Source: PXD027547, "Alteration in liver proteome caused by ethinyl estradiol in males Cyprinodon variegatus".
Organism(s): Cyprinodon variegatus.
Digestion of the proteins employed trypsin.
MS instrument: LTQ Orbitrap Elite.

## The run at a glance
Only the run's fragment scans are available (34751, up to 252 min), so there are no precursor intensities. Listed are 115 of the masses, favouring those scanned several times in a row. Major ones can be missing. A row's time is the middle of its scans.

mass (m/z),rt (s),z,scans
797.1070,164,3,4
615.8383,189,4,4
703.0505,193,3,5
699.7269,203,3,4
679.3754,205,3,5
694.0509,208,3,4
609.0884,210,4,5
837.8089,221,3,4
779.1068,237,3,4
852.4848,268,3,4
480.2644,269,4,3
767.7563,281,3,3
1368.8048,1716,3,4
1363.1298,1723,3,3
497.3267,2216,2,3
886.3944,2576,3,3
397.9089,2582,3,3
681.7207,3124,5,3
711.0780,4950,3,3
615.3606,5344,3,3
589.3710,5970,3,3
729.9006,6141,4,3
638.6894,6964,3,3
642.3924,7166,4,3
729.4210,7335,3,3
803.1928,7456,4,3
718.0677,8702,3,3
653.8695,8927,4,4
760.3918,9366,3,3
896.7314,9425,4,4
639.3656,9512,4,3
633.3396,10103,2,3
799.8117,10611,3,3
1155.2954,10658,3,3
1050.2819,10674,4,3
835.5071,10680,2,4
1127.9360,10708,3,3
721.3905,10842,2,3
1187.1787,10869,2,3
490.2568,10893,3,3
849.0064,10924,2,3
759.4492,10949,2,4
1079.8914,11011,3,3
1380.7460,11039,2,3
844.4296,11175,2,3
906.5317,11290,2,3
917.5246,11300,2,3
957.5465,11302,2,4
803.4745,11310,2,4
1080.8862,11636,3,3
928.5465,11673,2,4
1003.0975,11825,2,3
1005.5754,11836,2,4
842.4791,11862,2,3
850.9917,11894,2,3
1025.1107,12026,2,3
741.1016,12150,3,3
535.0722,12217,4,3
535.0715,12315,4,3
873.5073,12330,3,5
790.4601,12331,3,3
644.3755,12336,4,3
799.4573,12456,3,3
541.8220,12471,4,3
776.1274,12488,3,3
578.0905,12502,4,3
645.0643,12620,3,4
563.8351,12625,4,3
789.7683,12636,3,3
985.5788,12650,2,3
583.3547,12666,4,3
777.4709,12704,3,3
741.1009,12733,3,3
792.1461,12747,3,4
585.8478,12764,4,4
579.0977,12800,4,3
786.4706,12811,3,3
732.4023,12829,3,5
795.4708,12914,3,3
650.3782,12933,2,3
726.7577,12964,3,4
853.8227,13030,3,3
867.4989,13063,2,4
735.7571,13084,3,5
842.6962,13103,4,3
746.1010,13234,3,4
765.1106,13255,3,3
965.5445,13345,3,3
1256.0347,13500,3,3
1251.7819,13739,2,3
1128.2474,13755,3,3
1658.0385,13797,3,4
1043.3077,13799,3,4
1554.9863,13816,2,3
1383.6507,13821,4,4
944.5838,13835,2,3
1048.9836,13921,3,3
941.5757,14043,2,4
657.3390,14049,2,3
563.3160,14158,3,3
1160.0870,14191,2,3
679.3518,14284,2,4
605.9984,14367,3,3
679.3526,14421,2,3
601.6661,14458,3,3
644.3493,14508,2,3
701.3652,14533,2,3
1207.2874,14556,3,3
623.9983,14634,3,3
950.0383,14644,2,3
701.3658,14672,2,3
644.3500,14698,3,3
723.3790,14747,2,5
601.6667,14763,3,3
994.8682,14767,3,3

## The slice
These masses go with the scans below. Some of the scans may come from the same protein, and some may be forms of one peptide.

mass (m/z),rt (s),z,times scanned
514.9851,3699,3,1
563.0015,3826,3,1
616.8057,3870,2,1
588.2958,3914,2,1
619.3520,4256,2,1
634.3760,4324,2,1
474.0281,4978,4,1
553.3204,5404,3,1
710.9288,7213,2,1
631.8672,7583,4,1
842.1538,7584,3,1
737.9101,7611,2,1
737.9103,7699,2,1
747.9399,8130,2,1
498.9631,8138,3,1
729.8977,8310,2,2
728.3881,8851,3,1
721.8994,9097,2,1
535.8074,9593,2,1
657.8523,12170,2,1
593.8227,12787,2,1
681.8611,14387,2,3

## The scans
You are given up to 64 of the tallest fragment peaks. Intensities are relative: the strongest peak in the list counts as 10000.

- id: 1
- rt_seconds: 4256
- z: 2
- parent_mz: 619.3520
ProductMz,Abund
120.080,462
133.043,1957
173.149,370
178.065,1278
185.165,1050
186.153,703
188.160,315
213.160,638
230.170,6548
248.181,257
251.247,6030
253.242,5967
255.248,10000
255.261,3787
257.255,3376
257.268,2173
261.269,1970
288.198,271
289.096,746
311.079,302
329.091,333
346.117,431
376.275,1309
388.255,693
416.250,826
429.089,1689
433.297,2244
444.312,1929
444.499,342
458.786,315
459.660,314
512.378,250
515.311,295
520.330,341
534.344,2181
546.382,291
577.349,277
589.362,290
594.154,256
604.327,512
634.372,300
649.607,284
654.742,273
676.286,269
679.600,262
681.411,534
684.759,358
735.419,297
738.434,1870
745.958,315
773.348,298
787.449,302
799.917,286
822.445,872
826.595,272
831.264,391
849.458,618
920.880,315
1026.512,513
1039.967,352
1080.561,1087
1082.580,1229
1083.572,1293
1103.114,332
Likeliest peptide: (tmt)-WSTGGSGK(tmt), probability 90%
Labelled peaks: 376.275 (y1) | 433.297 (y2) | 520.330 (y3) | 577.349 (y4) | 634.372 (y5) | 735.419 (y6) | 822.445 (y7) | 416.250 (b1) | 604.327 (b3) | 388.255 (a1) | 230.170 (intact tag)

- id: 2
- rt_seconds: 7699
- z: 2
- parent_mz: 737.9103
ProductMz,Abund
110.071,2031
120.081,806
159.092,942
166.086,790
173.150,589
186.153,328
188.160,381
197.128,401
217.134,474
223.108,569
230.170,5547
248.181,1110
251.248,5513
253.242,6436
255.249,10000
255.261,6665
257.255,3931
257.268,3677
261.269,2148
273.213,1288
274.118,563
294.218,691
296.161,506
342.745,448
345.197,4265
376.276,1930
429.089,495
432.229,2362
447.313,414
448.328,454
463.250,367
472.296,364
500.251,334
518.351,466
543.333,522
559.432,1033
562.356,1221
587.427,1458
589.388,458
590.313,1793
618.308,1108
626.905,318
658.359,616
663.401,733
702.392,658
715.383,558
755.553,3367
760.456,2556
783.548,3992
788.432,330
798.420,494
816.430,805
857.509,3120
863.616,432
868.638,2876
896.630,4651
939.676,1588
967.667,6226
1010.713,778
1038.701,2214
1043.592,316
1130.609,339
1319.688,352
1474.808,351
Likeliest peptide: (tmt)-N(deam)SWPPTWK(tmt), probability 99%
Labelled peaks: 376.276 (y1) | 562.356 (y2) | 663.401 (y3) | 760.456 (y4) | 857.509 (y5) | 1043.592 (y6) | 1130.609 (y7) | 345.197 (b1) | 432.229 (b2) | 618.308 (b3) | 590.313 (a3) | 1474.808 (parent) | 159.092 (Imm-W) | 230.170 (intact tag)

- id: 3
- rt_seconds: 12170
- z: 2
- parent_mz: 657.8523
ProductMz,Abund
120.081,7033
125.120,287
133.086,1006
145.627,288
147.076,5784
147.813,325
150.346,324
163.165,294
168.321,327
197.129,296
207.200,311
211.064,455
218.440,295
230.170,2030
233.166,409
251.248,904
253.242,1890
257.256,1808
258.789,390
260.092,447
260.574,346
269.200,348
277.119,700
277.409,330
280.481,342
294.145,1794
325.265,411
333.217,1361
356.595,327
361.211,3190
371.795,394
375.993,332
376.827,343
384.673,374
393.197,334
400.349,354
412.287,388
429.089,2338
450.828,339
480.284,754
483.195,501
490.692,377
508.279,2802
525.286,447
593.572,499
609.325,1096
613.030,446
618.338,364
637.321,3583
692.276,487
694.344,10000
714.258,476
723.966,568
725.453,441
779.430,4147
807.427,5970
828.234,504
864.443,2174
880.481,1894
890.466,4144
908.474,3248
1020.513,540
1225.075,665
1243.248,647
Likeliest peptide: (tmt)-MFEGLTLFQ, probability 99%
Labelled peaks: 147.076 (y1) | 294.145 (y2) | 361.211 (b1) | 508.279 (b2) | 637.321 (b3) | 694.344 (b4) | 807.427 (b5) | 908.474 (b6) | 277.119 (y2-NH3) | 890.466 (b6-H2O) | 333.217 (a1) | 480.284 (a2) | 609.325 (a3) | 779.430 (a5) | 880.481 (a6) | 120.081 (Imm-F) | 230.170 (intact tag)

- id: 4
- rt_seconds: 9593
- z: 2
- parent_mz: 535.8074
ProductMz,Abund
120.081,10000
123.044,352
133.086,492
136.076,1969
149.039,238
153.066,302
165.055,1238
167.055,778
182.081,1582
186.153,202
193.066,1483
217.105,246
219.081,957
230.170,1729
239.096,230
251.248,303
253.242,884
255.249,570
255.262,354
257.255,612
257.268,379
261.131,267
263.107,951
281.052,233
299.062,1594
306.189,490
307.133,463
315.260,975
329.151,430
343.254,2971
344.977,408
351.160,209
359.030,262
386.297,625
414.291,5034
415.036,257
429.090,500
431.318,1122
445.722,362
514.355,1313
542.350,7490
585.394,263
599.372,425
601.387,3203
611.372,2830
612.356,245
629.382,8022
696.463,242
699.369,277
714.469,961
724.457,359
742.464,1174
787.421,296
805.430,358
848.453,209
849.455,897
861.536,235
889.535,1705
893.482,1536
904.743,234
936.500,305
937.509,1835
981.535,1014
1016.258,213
Likeliest peptide: (tmt)-LAQSLFY, probability 99%
Labelled peaks: 182.081 (y1) | 329.151 (y2) | 343.254 (b1) | 414.291 (b2) | 542.350 (b3) | 629.382 (b4) | 742.464 (b5) | 889.535 (b6) | 611.372 (b4-H2O) | 612.356 (b4-NH3) | 724.457 (b5-H2O) | 315.260 (a1) | 386.297 (a2) | 514.355 (a3) | 601.387 (a4) | 714.469 (a5) | 861.536 (a6) | 120.081 (Imm-F) | 136.076 (Imm-Y) | 230.170 (intact tag)

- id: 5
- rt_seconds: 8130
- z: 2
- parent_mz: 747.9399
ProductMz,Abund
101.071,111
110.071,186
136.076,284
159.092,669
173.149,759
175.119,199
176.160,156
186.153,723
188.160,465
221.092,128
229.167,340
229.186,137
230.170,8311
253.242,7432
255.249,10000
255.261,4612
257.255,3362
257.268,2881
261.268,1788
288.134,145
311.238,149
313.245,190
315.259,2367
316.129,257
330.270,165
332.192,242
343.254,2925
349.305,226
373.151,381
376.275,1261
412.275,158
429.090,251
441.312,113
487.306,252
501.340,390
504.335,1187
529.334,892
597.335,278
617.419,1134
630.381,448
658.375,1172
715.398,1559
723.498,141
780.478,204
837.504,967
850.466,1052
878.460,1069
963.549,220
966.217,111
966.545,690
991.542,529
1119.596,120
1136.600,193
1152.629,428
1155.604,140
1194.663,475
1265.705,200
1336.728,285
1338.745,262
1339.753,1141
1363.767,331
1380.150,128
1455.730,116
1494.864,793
Likeliest peptide: (tmt)-LWEGYLQK(tmt), probability 99%
Labelled peaks: 376.275 (y1) | 504.335 (y2) | 617.419 (y3) | 780.478 (y4) | 837.504 (y5) | 966.545 (y6) | 1152.629 (y7) | 343.254 (b1) | 529.334 (b2) | 658.375 (b3) | 715.398 (b4) | 878.460 (b5) | 991.542 (b6) | 1119.596 (b7) | 487.306 (y2-NH3) | 315.259 (a1) | 501.340 (a2) | 630.381 (a3) | 850.466 (a5) | 963.549 (a6) | 1494.864 (parent) | 373.151 (internal WEG) | 101.071 (Imm-Q) | 136.076 (Imm-Y) | 159.092 (Imm-W) | 230.170 (intact tag)

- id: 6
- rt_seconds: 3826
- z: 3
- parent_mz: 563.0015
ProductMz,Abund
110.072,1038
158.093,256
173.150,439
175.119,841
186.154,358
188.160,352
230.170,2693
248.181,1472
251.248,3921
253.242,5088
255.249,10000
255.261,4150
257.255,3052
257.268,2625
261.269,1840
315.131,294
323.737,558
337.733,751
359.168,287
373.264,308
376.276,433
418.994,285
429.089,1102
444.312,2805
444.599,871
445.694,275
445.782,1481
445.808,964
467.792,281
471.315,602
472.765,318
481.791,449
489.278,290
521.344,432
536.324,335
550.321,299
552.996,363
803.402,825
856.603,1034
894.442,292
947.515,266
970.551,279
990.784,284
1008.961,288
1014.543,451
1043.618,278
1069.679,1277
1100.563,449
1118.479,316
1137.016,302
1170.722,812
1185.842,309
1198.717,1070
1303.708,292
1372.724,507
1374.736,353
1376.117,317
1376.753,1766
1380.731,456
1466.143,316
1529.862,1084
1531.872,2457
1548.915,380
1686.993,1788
Likeliest peptide: (tmt)-K(tmt)SPIGQEINSR, probability 90%
Labelled peaks: 175.119 (y1) | 489.278 (y4) | 803.402 (y7) | 1100.563 (y10) | 337.733 (b2 2+) | 471.315 (b5 2+) | 1069.679 (b6) | 1198.717 (b7) | 158.093 (y1-NH3) | 359.168 (y3-NH3) | 1170.722 (a7) | 1686.993 (parent) | 230.170 (intact tag)

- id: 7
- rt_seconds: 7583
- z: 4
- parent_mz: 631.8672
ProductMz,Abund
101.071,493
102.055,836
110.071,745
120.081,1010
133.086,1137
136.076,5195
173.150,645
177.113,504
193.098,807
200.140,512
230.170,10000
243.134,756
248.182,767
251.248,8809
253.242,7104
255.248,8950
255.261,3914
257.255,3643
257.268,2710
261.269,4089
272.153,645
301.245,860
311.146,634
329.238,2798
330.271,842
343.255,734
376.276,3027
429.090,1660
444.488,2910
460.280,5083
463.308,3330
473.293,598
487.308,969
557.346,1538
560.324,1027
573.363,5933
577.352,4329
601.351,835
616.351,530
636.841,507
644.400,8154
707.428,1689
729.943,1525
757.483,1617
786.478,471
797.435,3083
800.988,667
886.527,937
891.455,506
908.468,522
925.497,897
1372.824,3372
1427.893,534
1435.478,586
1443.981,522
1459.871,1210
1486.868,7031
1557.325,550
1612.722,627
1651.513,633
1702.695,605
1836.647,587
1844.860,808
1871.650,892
Likeliest peptide: (tmt)-VMIALEEK(tmt)NLQGYNSK(tmt), probability 99%
Labelled peaks: 376.276 (y1) | 463.308 (y2) | 577.352 (y3) | 797.435 (y5) | 925.497 (y6) | 329.238 (b1) | 460.280 (b2) | 573.363 (b3) | 644.400 (b4) | 757.483 (b5) | 886.527 (b6) | 1372.824 (b8) | 1486.868 (b9) | 560.324 (y3-NH3) | 908.468 (y6-NH3) | 301.245 (a1) | 243.134 (internal LE) | 487.308 (internal EK(tmt)) | 601.351 (internal EK(tmt)N) | 616.351 (internal EEK(tmt)) | 101.071 (Imm-Q) | 102.055 (Imm-E) | 136.076 (Imm-Y) | 230.170 (intact tag)

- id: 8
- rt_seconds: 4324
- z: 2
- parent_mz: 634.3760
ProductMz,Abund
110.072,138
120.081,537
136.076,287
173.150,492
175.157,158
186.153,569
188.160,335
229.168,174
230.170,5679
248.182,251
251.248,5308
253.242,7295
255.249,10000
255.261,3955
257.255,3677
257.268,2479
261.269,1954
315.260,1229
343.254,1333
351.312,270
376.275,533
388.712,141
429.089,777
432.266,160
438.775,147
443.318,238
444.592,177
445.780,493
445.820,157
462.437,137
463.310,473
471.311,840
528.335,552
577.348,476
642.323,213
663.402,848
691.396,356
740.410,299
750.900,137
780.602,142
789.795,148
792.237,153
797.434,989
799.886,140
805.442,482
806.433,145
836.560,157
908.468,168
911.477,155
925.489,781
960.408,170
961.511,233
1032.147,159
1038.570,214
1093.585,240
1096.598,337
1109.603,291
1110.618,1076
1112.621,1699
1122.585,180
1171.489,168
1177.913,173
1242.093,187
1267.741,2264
Compared with scan 7, this peptide measures about 1256.70 Da lighter. Shared peaks include scan 7's y1, y2, y3, y5 and y6.
Likeliest peptide: (tmt)-LQGYNSK(tmt), probability 90%
Labelled peaks: 376.275 (y1) | 463.310 (y2) | 577.348 (y3) | 740.410 (y4) | 797.434 (y5) | 925.489 (y6) | 343.254 (b1) | 471.311 (b2) | 528.335 (b3) | 691.396 (b4) | 805.442 (b5) | 908.468 (y6-NH3) | 315.260 (a1) | 443.318 (a2) | 663.402 (a4) | 1267.741 (parent) | 136.076 (Imm-Y) | 230.170 (intact tag)

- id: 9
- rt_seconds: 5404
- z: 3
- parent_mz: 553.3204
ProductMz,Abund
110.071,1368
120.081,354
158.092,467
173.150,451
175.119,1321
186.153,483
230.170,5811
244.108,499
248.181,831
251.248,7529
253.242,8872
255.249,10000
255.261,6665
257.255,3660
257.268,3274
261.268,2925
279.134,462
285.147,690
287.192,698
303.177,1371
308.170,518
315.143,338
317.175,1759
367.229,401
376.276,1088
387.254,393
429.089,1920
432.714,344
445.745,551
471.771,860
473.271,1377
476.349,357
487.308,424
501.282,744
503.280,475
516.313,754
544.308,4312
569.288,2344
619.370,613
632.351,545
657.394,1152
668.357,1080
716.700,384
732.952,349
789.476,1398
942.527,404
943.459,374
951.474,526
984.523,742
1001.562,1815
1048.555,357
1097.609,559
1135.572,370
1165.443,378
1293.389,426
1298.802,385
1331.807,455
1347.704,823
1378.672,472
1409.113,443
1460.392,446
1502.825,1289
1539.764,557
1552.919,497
Likeliest peptide: (tmt)-GWAIPDK(tmt)EQR, probability 99%
Labelled peaks: 175.119 (y1) | 303.177 (y2) | 789.476 (y4) | 1001.562 (y6) | 501.282 (y6 2+) | 287.192 (b1) | 473.271 (b2) | 544.308 (b3) | 657.394 (b4) | 158.092 (y1-NH3) | 984.523 (y6-NH3) | 1097.609 (y7-NH3) | 516.313 (a3) | 230.170 (intact tag)

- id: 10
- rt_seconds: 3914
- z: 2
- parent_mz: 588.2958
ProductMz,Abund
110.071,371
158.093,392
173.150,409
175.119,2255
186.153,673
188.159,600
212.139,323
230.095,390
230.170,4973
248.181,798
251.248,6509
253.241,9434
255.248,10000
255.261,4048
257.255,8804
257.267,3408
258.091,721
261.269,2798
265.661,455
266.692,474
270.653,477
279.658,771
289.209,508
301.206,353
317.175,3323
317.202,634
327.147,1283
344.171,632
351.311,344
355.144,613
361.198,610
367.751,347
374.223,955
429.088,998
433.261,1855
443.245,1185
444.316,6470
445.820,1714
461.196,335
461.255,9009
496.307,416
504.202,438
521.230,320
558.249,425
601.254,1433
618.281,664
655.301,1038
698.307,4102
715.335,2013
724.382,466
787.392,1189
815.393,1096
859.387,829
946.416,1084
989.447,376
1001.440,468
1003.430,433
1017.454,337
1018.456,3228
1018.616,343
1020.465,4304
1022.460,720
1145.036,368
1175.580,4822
Likeliest peptide: (tmt)-SGSPPC(cam)WR, probability 99%
Labelled peaks: 175.119 (y1) | 361.198 (y2) | 521.230 (y3) | 618.281 (y4) | 715.335 (y5) | 859.387 (y7) | 317.202 (b1) | 374.223 (b2) | 461.255 (b3) | 815.393 (b6) | 158.093 (y1-NH3) | 344.171 (y2-NH3) | 504.202 (y3-NH3) | 601.254 (y4-NH3) | 698.307 (y5-NH3) | 443.245 (b3-H2O) | 289.209 (a1) | 433.261 (a3) | 787.392 (a6) | 1175.580 (parent) | 355.144 (internal PPC(cam)) | 230.170 (intact tag)

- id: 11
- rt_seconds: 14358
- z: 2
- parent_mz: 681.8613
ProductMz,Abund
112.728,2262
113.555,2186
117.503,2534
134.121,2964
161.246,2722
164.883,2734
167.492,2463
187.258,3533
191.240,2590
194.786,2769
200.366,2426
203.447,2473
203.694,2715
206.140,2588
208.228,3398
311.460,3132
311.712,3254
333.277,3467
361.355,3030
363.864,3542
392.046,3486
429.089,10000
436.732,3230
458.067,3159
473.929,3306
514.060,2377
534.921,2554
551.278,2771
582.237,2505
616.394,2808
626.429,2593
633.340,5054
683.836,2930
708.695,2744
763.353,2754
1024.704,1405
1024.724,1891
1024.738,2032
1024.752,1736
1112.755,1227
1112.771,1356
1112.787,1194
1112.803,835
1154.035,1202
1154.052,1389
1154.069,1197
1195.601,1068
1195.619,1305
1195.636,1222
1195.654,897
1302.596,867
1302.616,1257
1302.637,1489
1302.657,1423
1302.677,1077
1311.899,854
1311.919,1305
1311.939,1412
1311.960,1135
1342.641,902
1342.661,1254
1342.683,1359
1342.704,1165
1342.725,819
Likeliest peptide: unidentified

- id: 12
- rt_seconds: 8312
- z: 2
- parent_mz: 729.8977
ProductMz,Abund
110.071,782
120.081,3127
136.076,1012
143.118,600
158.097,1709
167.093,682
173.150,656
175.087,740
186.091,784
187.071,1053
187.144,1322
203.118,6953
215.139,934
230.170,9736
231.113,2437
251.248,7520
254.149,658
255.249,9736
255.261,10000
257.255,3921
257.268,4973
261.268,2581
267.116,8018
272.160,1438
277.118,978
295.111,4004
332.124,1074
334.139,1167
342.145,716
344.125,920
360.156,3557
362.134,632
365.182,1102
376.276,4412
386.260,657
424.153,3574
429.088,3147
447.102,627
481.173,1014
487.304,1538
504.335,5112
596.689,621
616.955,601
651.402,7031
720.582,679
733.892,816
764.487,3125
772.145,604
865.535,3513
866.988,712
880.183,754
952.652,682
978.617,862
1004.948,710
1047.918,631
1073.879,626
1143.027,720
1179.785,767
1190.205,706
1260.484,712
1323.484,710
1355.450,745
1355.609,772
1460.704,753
Likeliest peptide: M(ox)FEGLTLFQK(tmt), probability 99%
Labelled peaks: 376.276 (y1) | 504.335 (y2) | 651.402 (y3) | 764.487 (y4) | 865.535 (y5) | 978.617 (y6) | 295.111 (b2) | 424.153 (b3) | 481.173 (b4) | 487.304 (y2-NH3) | 231.113 (b2-CH4SO) | 360.156 (b3-CH4SO) | 267.116 (a2) | 254.149 (internal GLT-H2O) | 272.160 (internal GLT) | 334.139 (internal FEG) | 120.081 (Imm-F) | 230.170 (intact tag)

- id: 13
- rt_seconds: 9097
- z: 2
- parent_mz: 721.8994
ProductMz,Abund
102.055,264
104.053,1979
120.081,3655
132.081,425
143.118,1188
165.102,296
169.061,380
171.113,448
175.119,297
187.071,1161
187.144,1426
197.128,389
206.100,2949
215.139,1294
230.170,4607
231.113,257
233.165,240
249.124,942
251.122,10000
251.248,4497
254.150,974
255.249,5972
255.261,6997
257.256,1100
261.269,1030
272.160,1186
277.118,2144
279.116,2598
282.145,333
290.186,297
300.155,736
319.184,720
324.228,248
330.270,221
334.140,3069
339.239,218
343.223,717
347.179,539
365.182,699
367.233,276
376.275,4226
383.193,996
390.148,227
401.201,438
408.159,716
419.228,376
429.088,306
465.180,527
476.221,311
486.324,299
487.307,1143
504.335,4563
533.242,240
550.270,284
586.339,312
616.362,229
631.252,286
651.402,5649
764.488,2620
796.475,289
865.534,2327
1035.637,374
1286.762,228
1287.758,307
Compared with scan 12, the neutral mass is about 16.00 Da lighter. Shared peaks include scan 12's y1, y2, y3, y4 and y5. Shifted by that mass: that scan's b2 to 279.116, b3 to 408.159, b4 to 465.180.
Likeliest peptide: MFEGLTLFQK(tmt), probability 99%
Labelled peaks: 376.275 (y1) | 504.335 (y2) | 651.402 (y3) | 764.488 (y4) | 865.534 (y5) | 1035.637 (y7) | 279.116 (b2) | 408.159 (b3) | 465.180 (b4) | 486.324 (y2-H2O) | 487.307 (y2-NH3) | 390.148 (b3-H2O) | 251.122 (a2) | 143.118 (internal GL-CO) | 169.061 (internal EG-H2O) | 171.113 (internal GL) | 187.071 (internal EG) | 187.144 (internal LT-CO) | 197.128 (internal LT-H2O) | 215.139 (internal LT) | 249.124 (internal FE-CO) | 254.150 (internal GLT-H2O) | 272.160 (internal GLT) | 277.118 (internal FE) | 282.145 (internal EGL-H2O) | 300.155 (internal EGL) | 334.140 (internal FEG) | 401.201 (internal EGLT) | 102.055 (Imm-E) | 104.053 (Imm-M) | 120.081 (Imm-F) | 230.170 (intact tag)

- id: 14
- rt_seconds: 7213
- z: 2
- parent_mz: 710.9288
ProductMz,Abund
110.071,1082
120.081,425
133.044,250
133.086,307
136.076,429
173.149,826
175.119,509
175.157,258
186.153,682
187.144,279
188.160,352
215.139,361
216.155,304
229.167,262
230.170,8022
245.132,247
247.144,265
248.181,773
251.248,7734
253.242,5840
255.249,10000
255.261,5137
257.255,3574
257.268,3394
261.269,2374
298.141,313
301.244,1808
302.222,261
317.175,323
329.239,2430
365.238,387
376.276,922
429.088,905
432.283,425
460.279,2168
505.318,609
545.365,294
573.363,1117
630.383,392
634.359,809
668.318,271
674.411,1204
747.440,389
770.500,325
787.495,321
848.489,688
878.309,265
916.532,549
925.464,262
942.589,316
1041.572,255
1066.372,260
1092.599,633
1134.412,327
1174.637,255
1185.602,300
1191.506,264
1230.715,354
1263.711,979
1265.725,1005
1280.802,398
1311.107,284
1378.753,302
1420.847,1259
Likeliest peptide: (tmt)-VMITLEEK(tmt), probability 99%
Labelled peaks: 376.276 (y1) | 505.318 (y2) | 634.359 (y3) | 747.440 (y4) | 848.489 (y5) | 329.239 (b1) | 460.279 (b2) | 573.363 (b3) | 674.411 (b4) | 787.495 (b5) | 916.532 (b6) | 301.244 (a1) | 432.283 (a2) | 545.365 (a3) | 1420.847 (parent) | 230.170 (intact tag)

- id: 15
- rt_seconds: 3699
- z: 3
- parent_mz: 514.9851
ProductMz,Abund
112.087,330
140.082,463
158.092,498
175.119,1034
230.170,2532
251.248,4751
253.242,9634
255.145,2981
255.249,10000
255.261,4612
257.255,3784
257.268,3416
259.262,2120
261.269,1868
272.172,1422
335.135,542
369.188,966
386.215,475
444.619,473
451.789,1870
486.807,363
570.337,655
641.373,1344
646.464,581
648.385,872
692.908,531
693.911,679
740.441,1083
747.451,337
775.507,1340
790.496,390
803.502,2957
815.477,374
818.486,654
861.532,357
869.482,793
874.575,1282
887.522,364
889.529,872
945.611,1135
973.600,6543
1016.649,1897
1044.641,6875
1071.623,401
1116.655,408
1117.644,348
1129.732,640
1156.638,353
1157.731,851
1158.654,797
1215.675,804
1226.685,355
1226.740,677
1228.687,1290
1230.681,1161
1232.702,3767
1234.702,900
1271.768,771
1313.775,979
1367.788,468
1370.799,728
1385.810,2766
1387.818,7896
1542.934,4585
Likeliest peptide: (tmt)-SK(tmt)EVAAINPR, probability 99%
Labelled peaks: 175.119 (y1) | 272.172 (y2) | 386.215 (y3) | 570.337 (y5) | 641.373 (y6) | 740.441 (y7) | 869.482 (y8) | 1226.740 (y9) | 803.502 (b3) | 451.789 (b4 2+) | 973.600 (b5) | 1044.641 (b6) | 1157.731 (b7) | 1271.768 (b8) | 158.092 (y1-NH3) | 255.145 (y2-NH3) | 369.188 (y3-NH3) | 646.464 (a2) | 775.507 (a3) | 945.611 (a5) | 1016.649 (a6) | 1129.732 (a7) | 1542.934 (parent) | 112.087 (Imm-R-NH3) | 230.170 (intact tag)

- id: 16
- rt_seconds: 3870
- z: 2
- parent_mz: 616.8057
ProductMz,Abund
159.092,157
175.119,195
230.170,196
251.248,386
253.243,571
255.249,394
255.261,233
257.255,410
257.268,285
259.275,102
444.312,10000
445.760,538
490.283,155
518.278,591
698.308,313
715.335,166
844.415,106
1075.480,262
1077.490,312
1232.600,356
Against scan 10, this peptide measures about 57.02 Da heavier. Recurring here: that scan's y1 and y5. Shifted by that mass: scan 10's b3 to 518.278 (b4 here).
Likeliest peptide: (tmt)-GSGSPPC(cam)WR, probability 70%
Labelled peaks: 175.119 (y1) | 715.335 (y5) | 518.278 (b4) | 698.308 (y5-NH3) | 490.283 (a4) | 1232.600 (parent) | 159.092 (Imm-W) | 230.170 (intact tag)

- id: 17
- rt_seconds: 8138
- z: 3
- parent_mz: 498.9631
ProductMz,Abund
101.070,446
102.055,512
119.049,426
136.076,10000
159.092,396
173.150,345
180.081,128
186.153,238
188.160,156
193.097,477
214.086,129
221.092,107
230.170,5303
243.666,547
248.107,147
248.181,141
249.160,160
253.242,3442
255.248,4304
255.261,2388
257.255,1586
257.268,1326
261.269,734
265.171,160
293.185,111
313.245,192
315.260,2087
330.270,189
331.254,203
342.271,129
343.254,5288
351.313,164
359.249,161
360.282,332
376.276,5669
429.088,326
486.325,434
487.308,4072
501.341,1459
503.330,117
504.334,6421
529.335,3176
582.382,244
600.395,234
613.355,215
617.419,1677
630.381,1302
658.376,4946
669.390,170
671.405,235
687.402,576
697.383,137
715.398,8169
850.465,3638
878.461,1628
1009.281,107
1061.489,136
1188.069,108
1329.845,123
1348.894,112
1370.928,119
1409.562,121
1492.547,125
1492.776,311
Same neutral mass as scan 5, at another charge and at about the same time. The peaks in common include that scan's b1, b2, b3, b4, b5, y1, y2 and y3.
Likeliest peptide: (tmt)-LWEGYLQK(tmt), probability 99%
Labelled peaks: 376.276 (y1) | 504.334 (y2) | 617.419 (y3) | 343.254 (b1) | 529.335 (b2) | 658.376 (b3) | 715.398 (b4) | 878.461 (b5) | 359.249 (y1-NH3) | 486.325 (y2-H2O) | 487.308 (y2-NH3) | 600.395 (y3-NH3) | 697.383 (b4-H2O) | 315.260 (a1) | 501.341 (a2) | 630.381 (a3) | 687.402 (a4) | 850.465 (a5) | 193.097 (internal GY-CO) | 221.092 (internal GY) | 101.070 (Imm-Q) | 102.055 (Imm-E) | 136.076 (Imm-Y) | 159.092 (Imm-W) | 230.170 (intact tag)

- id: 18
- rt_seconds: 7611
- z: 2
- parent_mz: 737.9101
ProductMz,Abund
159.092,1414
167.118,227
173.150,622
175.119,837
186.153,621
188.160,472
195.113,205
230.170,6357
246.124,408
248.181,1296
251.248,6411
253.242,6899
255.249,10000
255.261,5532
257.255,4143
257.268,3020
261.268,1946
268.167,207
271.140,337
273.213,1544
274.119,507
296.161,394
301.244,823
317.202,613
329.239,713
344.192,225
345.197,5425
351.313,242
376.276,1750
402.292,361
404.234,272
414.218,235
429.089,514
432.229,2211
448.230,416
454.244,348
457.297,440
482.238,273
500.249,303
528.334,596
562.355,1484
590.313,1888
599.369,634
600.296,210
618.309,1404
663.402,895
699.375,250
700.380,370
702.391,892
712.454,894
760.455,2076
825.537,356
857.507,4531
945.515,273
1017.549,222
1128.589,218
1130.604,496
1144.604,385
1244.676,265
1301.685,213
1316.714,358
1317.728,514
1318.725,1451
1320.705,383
The same precursor as scan 2. Recurring here: that scan's b1, b2, b3, y1, y2, y3, y4 and y5.
Likeliest peptide: (tmt)-N(deam)SWPPTWK(tmt), probability 99%
Labelled peaks: 376.276 (y1) | 562.355 (y2) | 663.402 (y3) | 760.455 (y4) | 857.507 (y5) | 345.197 (b1) | 432.229 (b2) | 618.309 (b3) | 414.218 (b2-H2O) | 600.296 (b3-H2O) | 317.202 (a1) | 404.234 (a2) | 590.313 (a3) | 296.161 (internal PPT) | 482.238 (internal WPPT) | 159.092 (Imm-W) | 230.170 (intact tag)

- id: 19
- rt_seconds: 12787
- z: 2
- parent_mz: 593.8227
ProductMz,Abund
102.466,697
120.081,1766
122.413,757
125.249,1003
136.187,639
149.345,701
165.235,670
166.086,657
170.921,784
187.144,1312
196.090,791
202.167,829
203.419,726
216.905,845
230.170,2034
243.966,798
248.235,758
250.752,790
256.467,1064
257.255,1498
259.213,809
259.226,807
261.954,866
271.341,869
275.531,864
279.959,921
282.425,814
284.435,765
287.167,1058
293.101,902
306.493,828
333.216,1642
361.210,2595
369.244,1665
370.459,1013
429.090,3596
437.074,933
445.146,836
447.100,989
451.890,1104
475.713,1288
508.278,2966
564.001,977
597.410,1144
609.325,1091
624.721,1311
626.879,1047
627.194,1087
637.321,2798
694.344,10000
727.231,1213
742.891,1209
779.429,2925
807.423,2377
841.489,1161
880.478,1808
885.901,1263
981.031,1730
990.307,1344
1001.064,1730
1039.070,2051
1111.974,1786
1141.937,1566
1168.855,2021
Against scan 3, this peptide measures about 128.06 Da lighter. Shared peaks include scan 3's b1, b2, b3, b4 and b5. Moved by the same mass: scan 3's y2 to 166.086 (y1 here).
Likeliest peptide: (tmt)-MFEGLTLF, probability 98%
Labelled peaks: 166.086 (y1) | 361.210 (b1) | 508.278 (b2) | 637.321 (b3) | 694.344 (b4) | 807.423 (b5) | 333.216 (a1) | 609.325 (a3) | 779.429 (a5) | 120.081 (Imm-F) | 230.170 (intact tag)

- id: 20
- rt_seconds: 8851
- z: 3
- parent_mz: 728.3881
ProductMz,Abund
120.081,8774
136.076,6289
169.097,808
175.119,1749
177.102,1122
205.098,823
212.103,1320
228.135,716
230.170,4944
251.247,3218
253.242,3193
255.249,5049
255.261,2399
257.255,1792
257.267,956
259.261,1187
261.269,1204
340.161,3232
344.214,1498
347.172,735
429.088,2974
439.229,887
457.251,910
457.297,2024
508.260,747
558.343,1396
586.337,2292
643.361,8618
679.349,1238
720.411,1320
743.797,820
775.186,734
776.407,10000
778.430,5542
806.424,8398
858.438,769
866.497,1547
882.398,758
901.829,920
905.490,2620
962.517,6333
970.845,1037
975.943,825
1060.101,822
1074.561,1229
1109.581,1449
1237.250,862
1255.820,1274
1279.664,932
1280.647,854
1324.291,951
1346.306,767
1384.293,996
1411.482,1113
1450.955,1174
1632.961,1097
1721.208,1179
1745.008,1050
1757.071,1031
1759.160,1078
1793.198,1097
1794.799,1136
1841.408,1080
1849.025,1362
Likeliest peptide: (tmt)-NLEGYVGFANLPNQVYR, probability 99%
Labelled peaks: 175.119 (y1) | 679.349 (y5) | 776.407 (y6) | 1074.561 (y9) | 344.214 (b1) | 457.297 (b2) | 586.337 (b3) | 643.361 (b4) | 806.424 (b5) | 905.490 (b6) | 962.517 (b7) | 1109.581 (b8) | 558.343 (a3) | 778.430 (a5) | 177.102 (internal GF-CO) | 205.098 (internal GF) | 212.103 (internal PN) | 228.135 (internal NL) | 340.161 (internal PNQ) | 439.229 (internal NLPN) | 120.081 (Imm-F) | 136.076 (Imm-Y) | 230.170 (intact tag)

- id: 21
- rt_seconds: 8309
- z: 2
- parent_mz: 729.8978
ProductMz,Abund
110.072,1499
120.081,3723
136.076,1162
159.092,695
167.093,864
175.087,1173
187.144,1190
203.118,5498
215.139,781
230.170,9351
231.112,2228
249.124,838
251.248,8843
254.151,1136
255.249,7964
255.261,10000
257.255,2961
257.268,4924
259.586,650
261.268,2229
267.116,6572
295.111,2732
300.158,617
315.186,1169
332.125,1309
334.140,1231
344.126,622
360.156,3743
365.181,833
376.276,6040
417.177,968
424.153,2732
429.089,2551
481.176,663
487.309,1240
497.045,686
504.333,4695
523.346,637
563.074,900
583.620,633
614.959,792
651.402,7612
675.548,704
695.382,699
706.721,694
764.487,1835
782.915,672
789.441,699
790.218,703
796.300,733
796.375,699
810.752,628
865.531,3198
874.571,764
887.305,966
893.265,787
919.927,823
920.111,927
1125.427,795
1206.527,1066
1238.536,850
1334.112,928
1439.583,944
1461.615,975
Same precursor as scan 12 and at about the same time. The peaks in common include scan 12's b2, b3, b4, y1, y2, y3, y4 and y5.
Likeliest peptide: M(ox)FEGLTLFQK(tmt), probability 99%
Labelled peaks: 376.276 (y1) | 504.333 (y2) | 651.402 (y3) | 764.487 (y4) | 865.531 (y5) | 295.111 (b2) | 424.153 (b3) | 481.176 (b4) | 487.309 (y2-NH3) | 231.112 (b2-CH4SO) | 360.156 (b3-CH4SO) | 417.177 (b4-CH4SO) | 267.116 (a2) | 300.158 (internal EGL) | 334.140 (internal FEG) | 120.081 (Imm-F) | 230.170 (intact tag)

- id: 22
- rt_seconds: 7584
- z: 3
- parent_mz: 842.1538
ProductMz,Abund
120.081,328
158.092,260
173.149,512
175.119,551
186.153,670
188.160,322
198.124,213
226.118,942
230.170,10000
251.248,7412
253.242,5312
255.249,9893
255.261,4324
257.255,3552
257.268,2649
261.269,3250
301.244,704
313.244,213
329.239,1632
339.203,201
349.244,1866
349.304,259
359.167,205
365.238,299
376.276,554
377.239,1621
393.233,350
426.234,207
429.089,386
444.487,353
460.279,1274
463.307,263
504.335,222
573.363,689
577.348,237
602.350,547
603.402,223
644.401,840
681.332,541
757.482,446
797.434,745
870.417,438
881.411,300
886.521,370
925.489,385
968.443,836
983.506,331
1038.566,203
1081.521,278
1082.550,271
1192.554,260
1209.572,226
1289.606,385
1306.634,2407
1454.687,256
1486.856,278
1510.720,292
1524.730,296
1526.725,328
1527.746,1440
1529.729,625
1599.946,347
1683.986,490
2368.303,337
The same neutral mass as scan 7, at another charge and at about the same time. The peaks in common include scan 7's b5, b6, b9, y1, y2, y3, y5 and y6.
Likeliest peptide: (tmt)-VMIALEEK(tmt)NLQGYNSK(tmt), probability 90%
Labelled peaks: 376.276 (y1) | 463.307 (y2) | 577.348 (y3) | 797.434 (y5) | 925.489 (y6) | 1038.566 (y7) | 329.239 (b1) | 460.279 (b2) | 573.363 (b3) | 644.401 (b4) | 757.482 (b5) | 886.521 (b6) | 1486.856 (b9) | 1599.946 (b10) | 301.244 (a1) | 230.170 (intact tag)
Probably mixed in: (tmt)-FPQLSAESFANSR (2+, m/z 841.94): 175.119 (y1) | 602.350 (b3) | 681.332 (y6) | 881.411 (y8) | 968.443 (y9) | 1081.521 (y10) | 1306.634 (y12)

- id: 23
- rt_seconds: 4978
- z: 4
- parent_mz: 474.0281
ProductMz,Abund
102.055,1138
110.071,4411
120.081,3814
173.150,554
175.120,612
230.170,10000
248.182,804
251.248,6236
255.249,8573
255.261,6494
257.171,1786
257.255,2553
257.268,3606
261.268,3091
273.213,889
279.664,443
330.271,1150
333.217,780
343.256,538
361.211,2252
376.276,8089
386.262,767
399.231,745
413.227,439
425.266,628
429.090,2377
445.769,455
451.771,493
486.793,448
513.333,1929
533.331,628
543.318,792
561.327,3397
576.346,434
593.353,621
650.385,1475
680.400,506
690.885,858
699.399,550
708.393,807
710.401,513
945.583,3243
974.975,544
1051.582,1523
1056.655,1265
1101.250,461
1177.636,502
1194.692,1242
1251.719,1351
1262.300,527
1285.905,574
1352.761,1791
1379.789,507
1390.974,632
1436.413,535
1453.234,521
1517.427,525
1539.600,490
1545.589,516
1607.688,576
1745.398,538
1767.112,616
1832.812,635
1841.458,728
Likeliest peptide: (tmt)-MLSFEK(tmt)GEHK(tmt), probability 99%
Labelled peaks: 376.276 (y1) | 513.333 (y2) | 257.171 (y2 2+) | 699.399 (y4) | 1056.655 (y5) | 593.353 (y6 2+) | 710.401 (y8 2+) | 361.211 (b1) | 561.327 (b3) | 708.393 (b4) | 1194.692 (b6) | 1251.719 (b7) | 690.885 (b8 2+) | 543.318 (b3-H2O) | 333.217 (a1) | 533.331 (a3) | 680.400 (a4) | 102.055 (Imm-E) | 110.071 (Imm-H) | 120.081 (Imm-F) | 230.170 (intact tag)

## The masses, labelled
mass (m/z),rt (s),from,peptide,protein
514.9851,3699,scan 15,(tmt)-SK(tmt)EVAAINPR,Glutathione S-transferase rho (A0A3Q2E7J5)
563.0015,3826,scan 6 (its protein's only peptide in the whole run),(tmt)-K(tmt)SPIGQEINSR,Apolipoprotein A-IV-like (A0A3Q2G1N4) (rests on one peptide)
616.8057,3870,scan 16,(tmt)-GSGSPPC(cam)WR (uncertain),"Glutathione S-transferase rho (A0A3Q2E7J5), if the peptide is right"
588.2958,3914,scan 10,(tmt)-SGSPPC(cam)WR,Glutathione S-transferase rho (A0A3Q2E7J5)
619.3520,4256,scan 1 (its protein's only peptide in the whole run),(tmt)-WSTGGSGK(tmt),Golgi to ER traffic protein 4 homolog (A0A3Q2C901) (rests on one peptide)
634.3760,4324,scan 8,(tmt)-LQGYNSK(tmt),Glutathione S-transferase rho (A0A3Q2E7J5)
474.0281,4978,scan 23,(tmt)-MLSFEK(tmt)GEHK(tmt),Glutathione S-transferase rho (A0A3Q2E7J5)
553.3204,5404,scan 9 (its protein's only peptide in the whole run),(tmt)-GWAIPDK(tmt)EQR,Exocyst complex component 7 (A0A3Q2D644) (rests on one peptide)
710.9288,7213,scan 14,(tmt)-VMITLEEK(tmt),a variant or close relative of Glutathione S-transferase rho (A0A3Q2E7J5)
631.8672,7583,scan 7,(tmt)-VMIALEEK(tmt)NLQGYNSK(tmt),Glutathione S-transferase rho (A0A3Q2E7J5)
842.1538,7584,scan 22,(tmt)-VMIALEEK(tmt)NLQGYNSK(tmt),Glutathione S-transferase rho (A0A3Q2E7J5)
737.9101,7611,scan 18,(tmt)-N(deam)SWPPTWK(tmt),Glutathione S-transferase rho (A0A3Q2E7J5)
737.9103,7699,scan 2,(tmt)-N(deam)SWPPTWK(tmt),Glutathione S-transferase rho (A0A3Q2E7J5)
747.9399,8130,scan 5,(tmt)-LWEGYLQK(tmt),Glutathione S-transferase rho (A0A3Q2E7J5)
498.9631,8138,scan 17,(tmt)-LWEGYLQK(tmt),Glutathione S-transferase rho (A0A3Q2E7J5)
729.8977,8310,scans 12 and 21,M(ox)FEGLTLFQK(tmt),Glutathione S-transferase rho (A0A3Q2E7J5)
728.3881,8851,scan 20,(tmt)-NLEGYVGFANLPNQVYR,Septin (A0A3Q2CIK4)
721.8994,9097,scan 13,MFEGLTLFQK(tmt),Glutathione S-transferase rho (A0A3Q2E7J5)
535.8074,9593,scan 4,(tmt)-LAQSLFY,Glutathione S-transferase rho (A0A3Q2E7J5)
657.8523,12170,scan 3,(tmt)-MFEGLTLFQ,Glutathione S-transferase rho (A0A3Q2E7J5)
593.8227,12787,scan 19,(tmt)-MFEGLTLF,Glutathione S-transferase rho (A0A3Q2E7J5)
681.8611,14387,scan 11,unknown,-

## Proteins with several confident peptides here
- Scans 2, 3, 4, 5, 7, 8, 10, 12, 13, 14, 15, 17, 18, 19, 21, 22 and 23: 12 peptides of Glutathione S-transferase rho (A0A3Q2E7J5) or of its close relatives. Scan 16 may belong here too.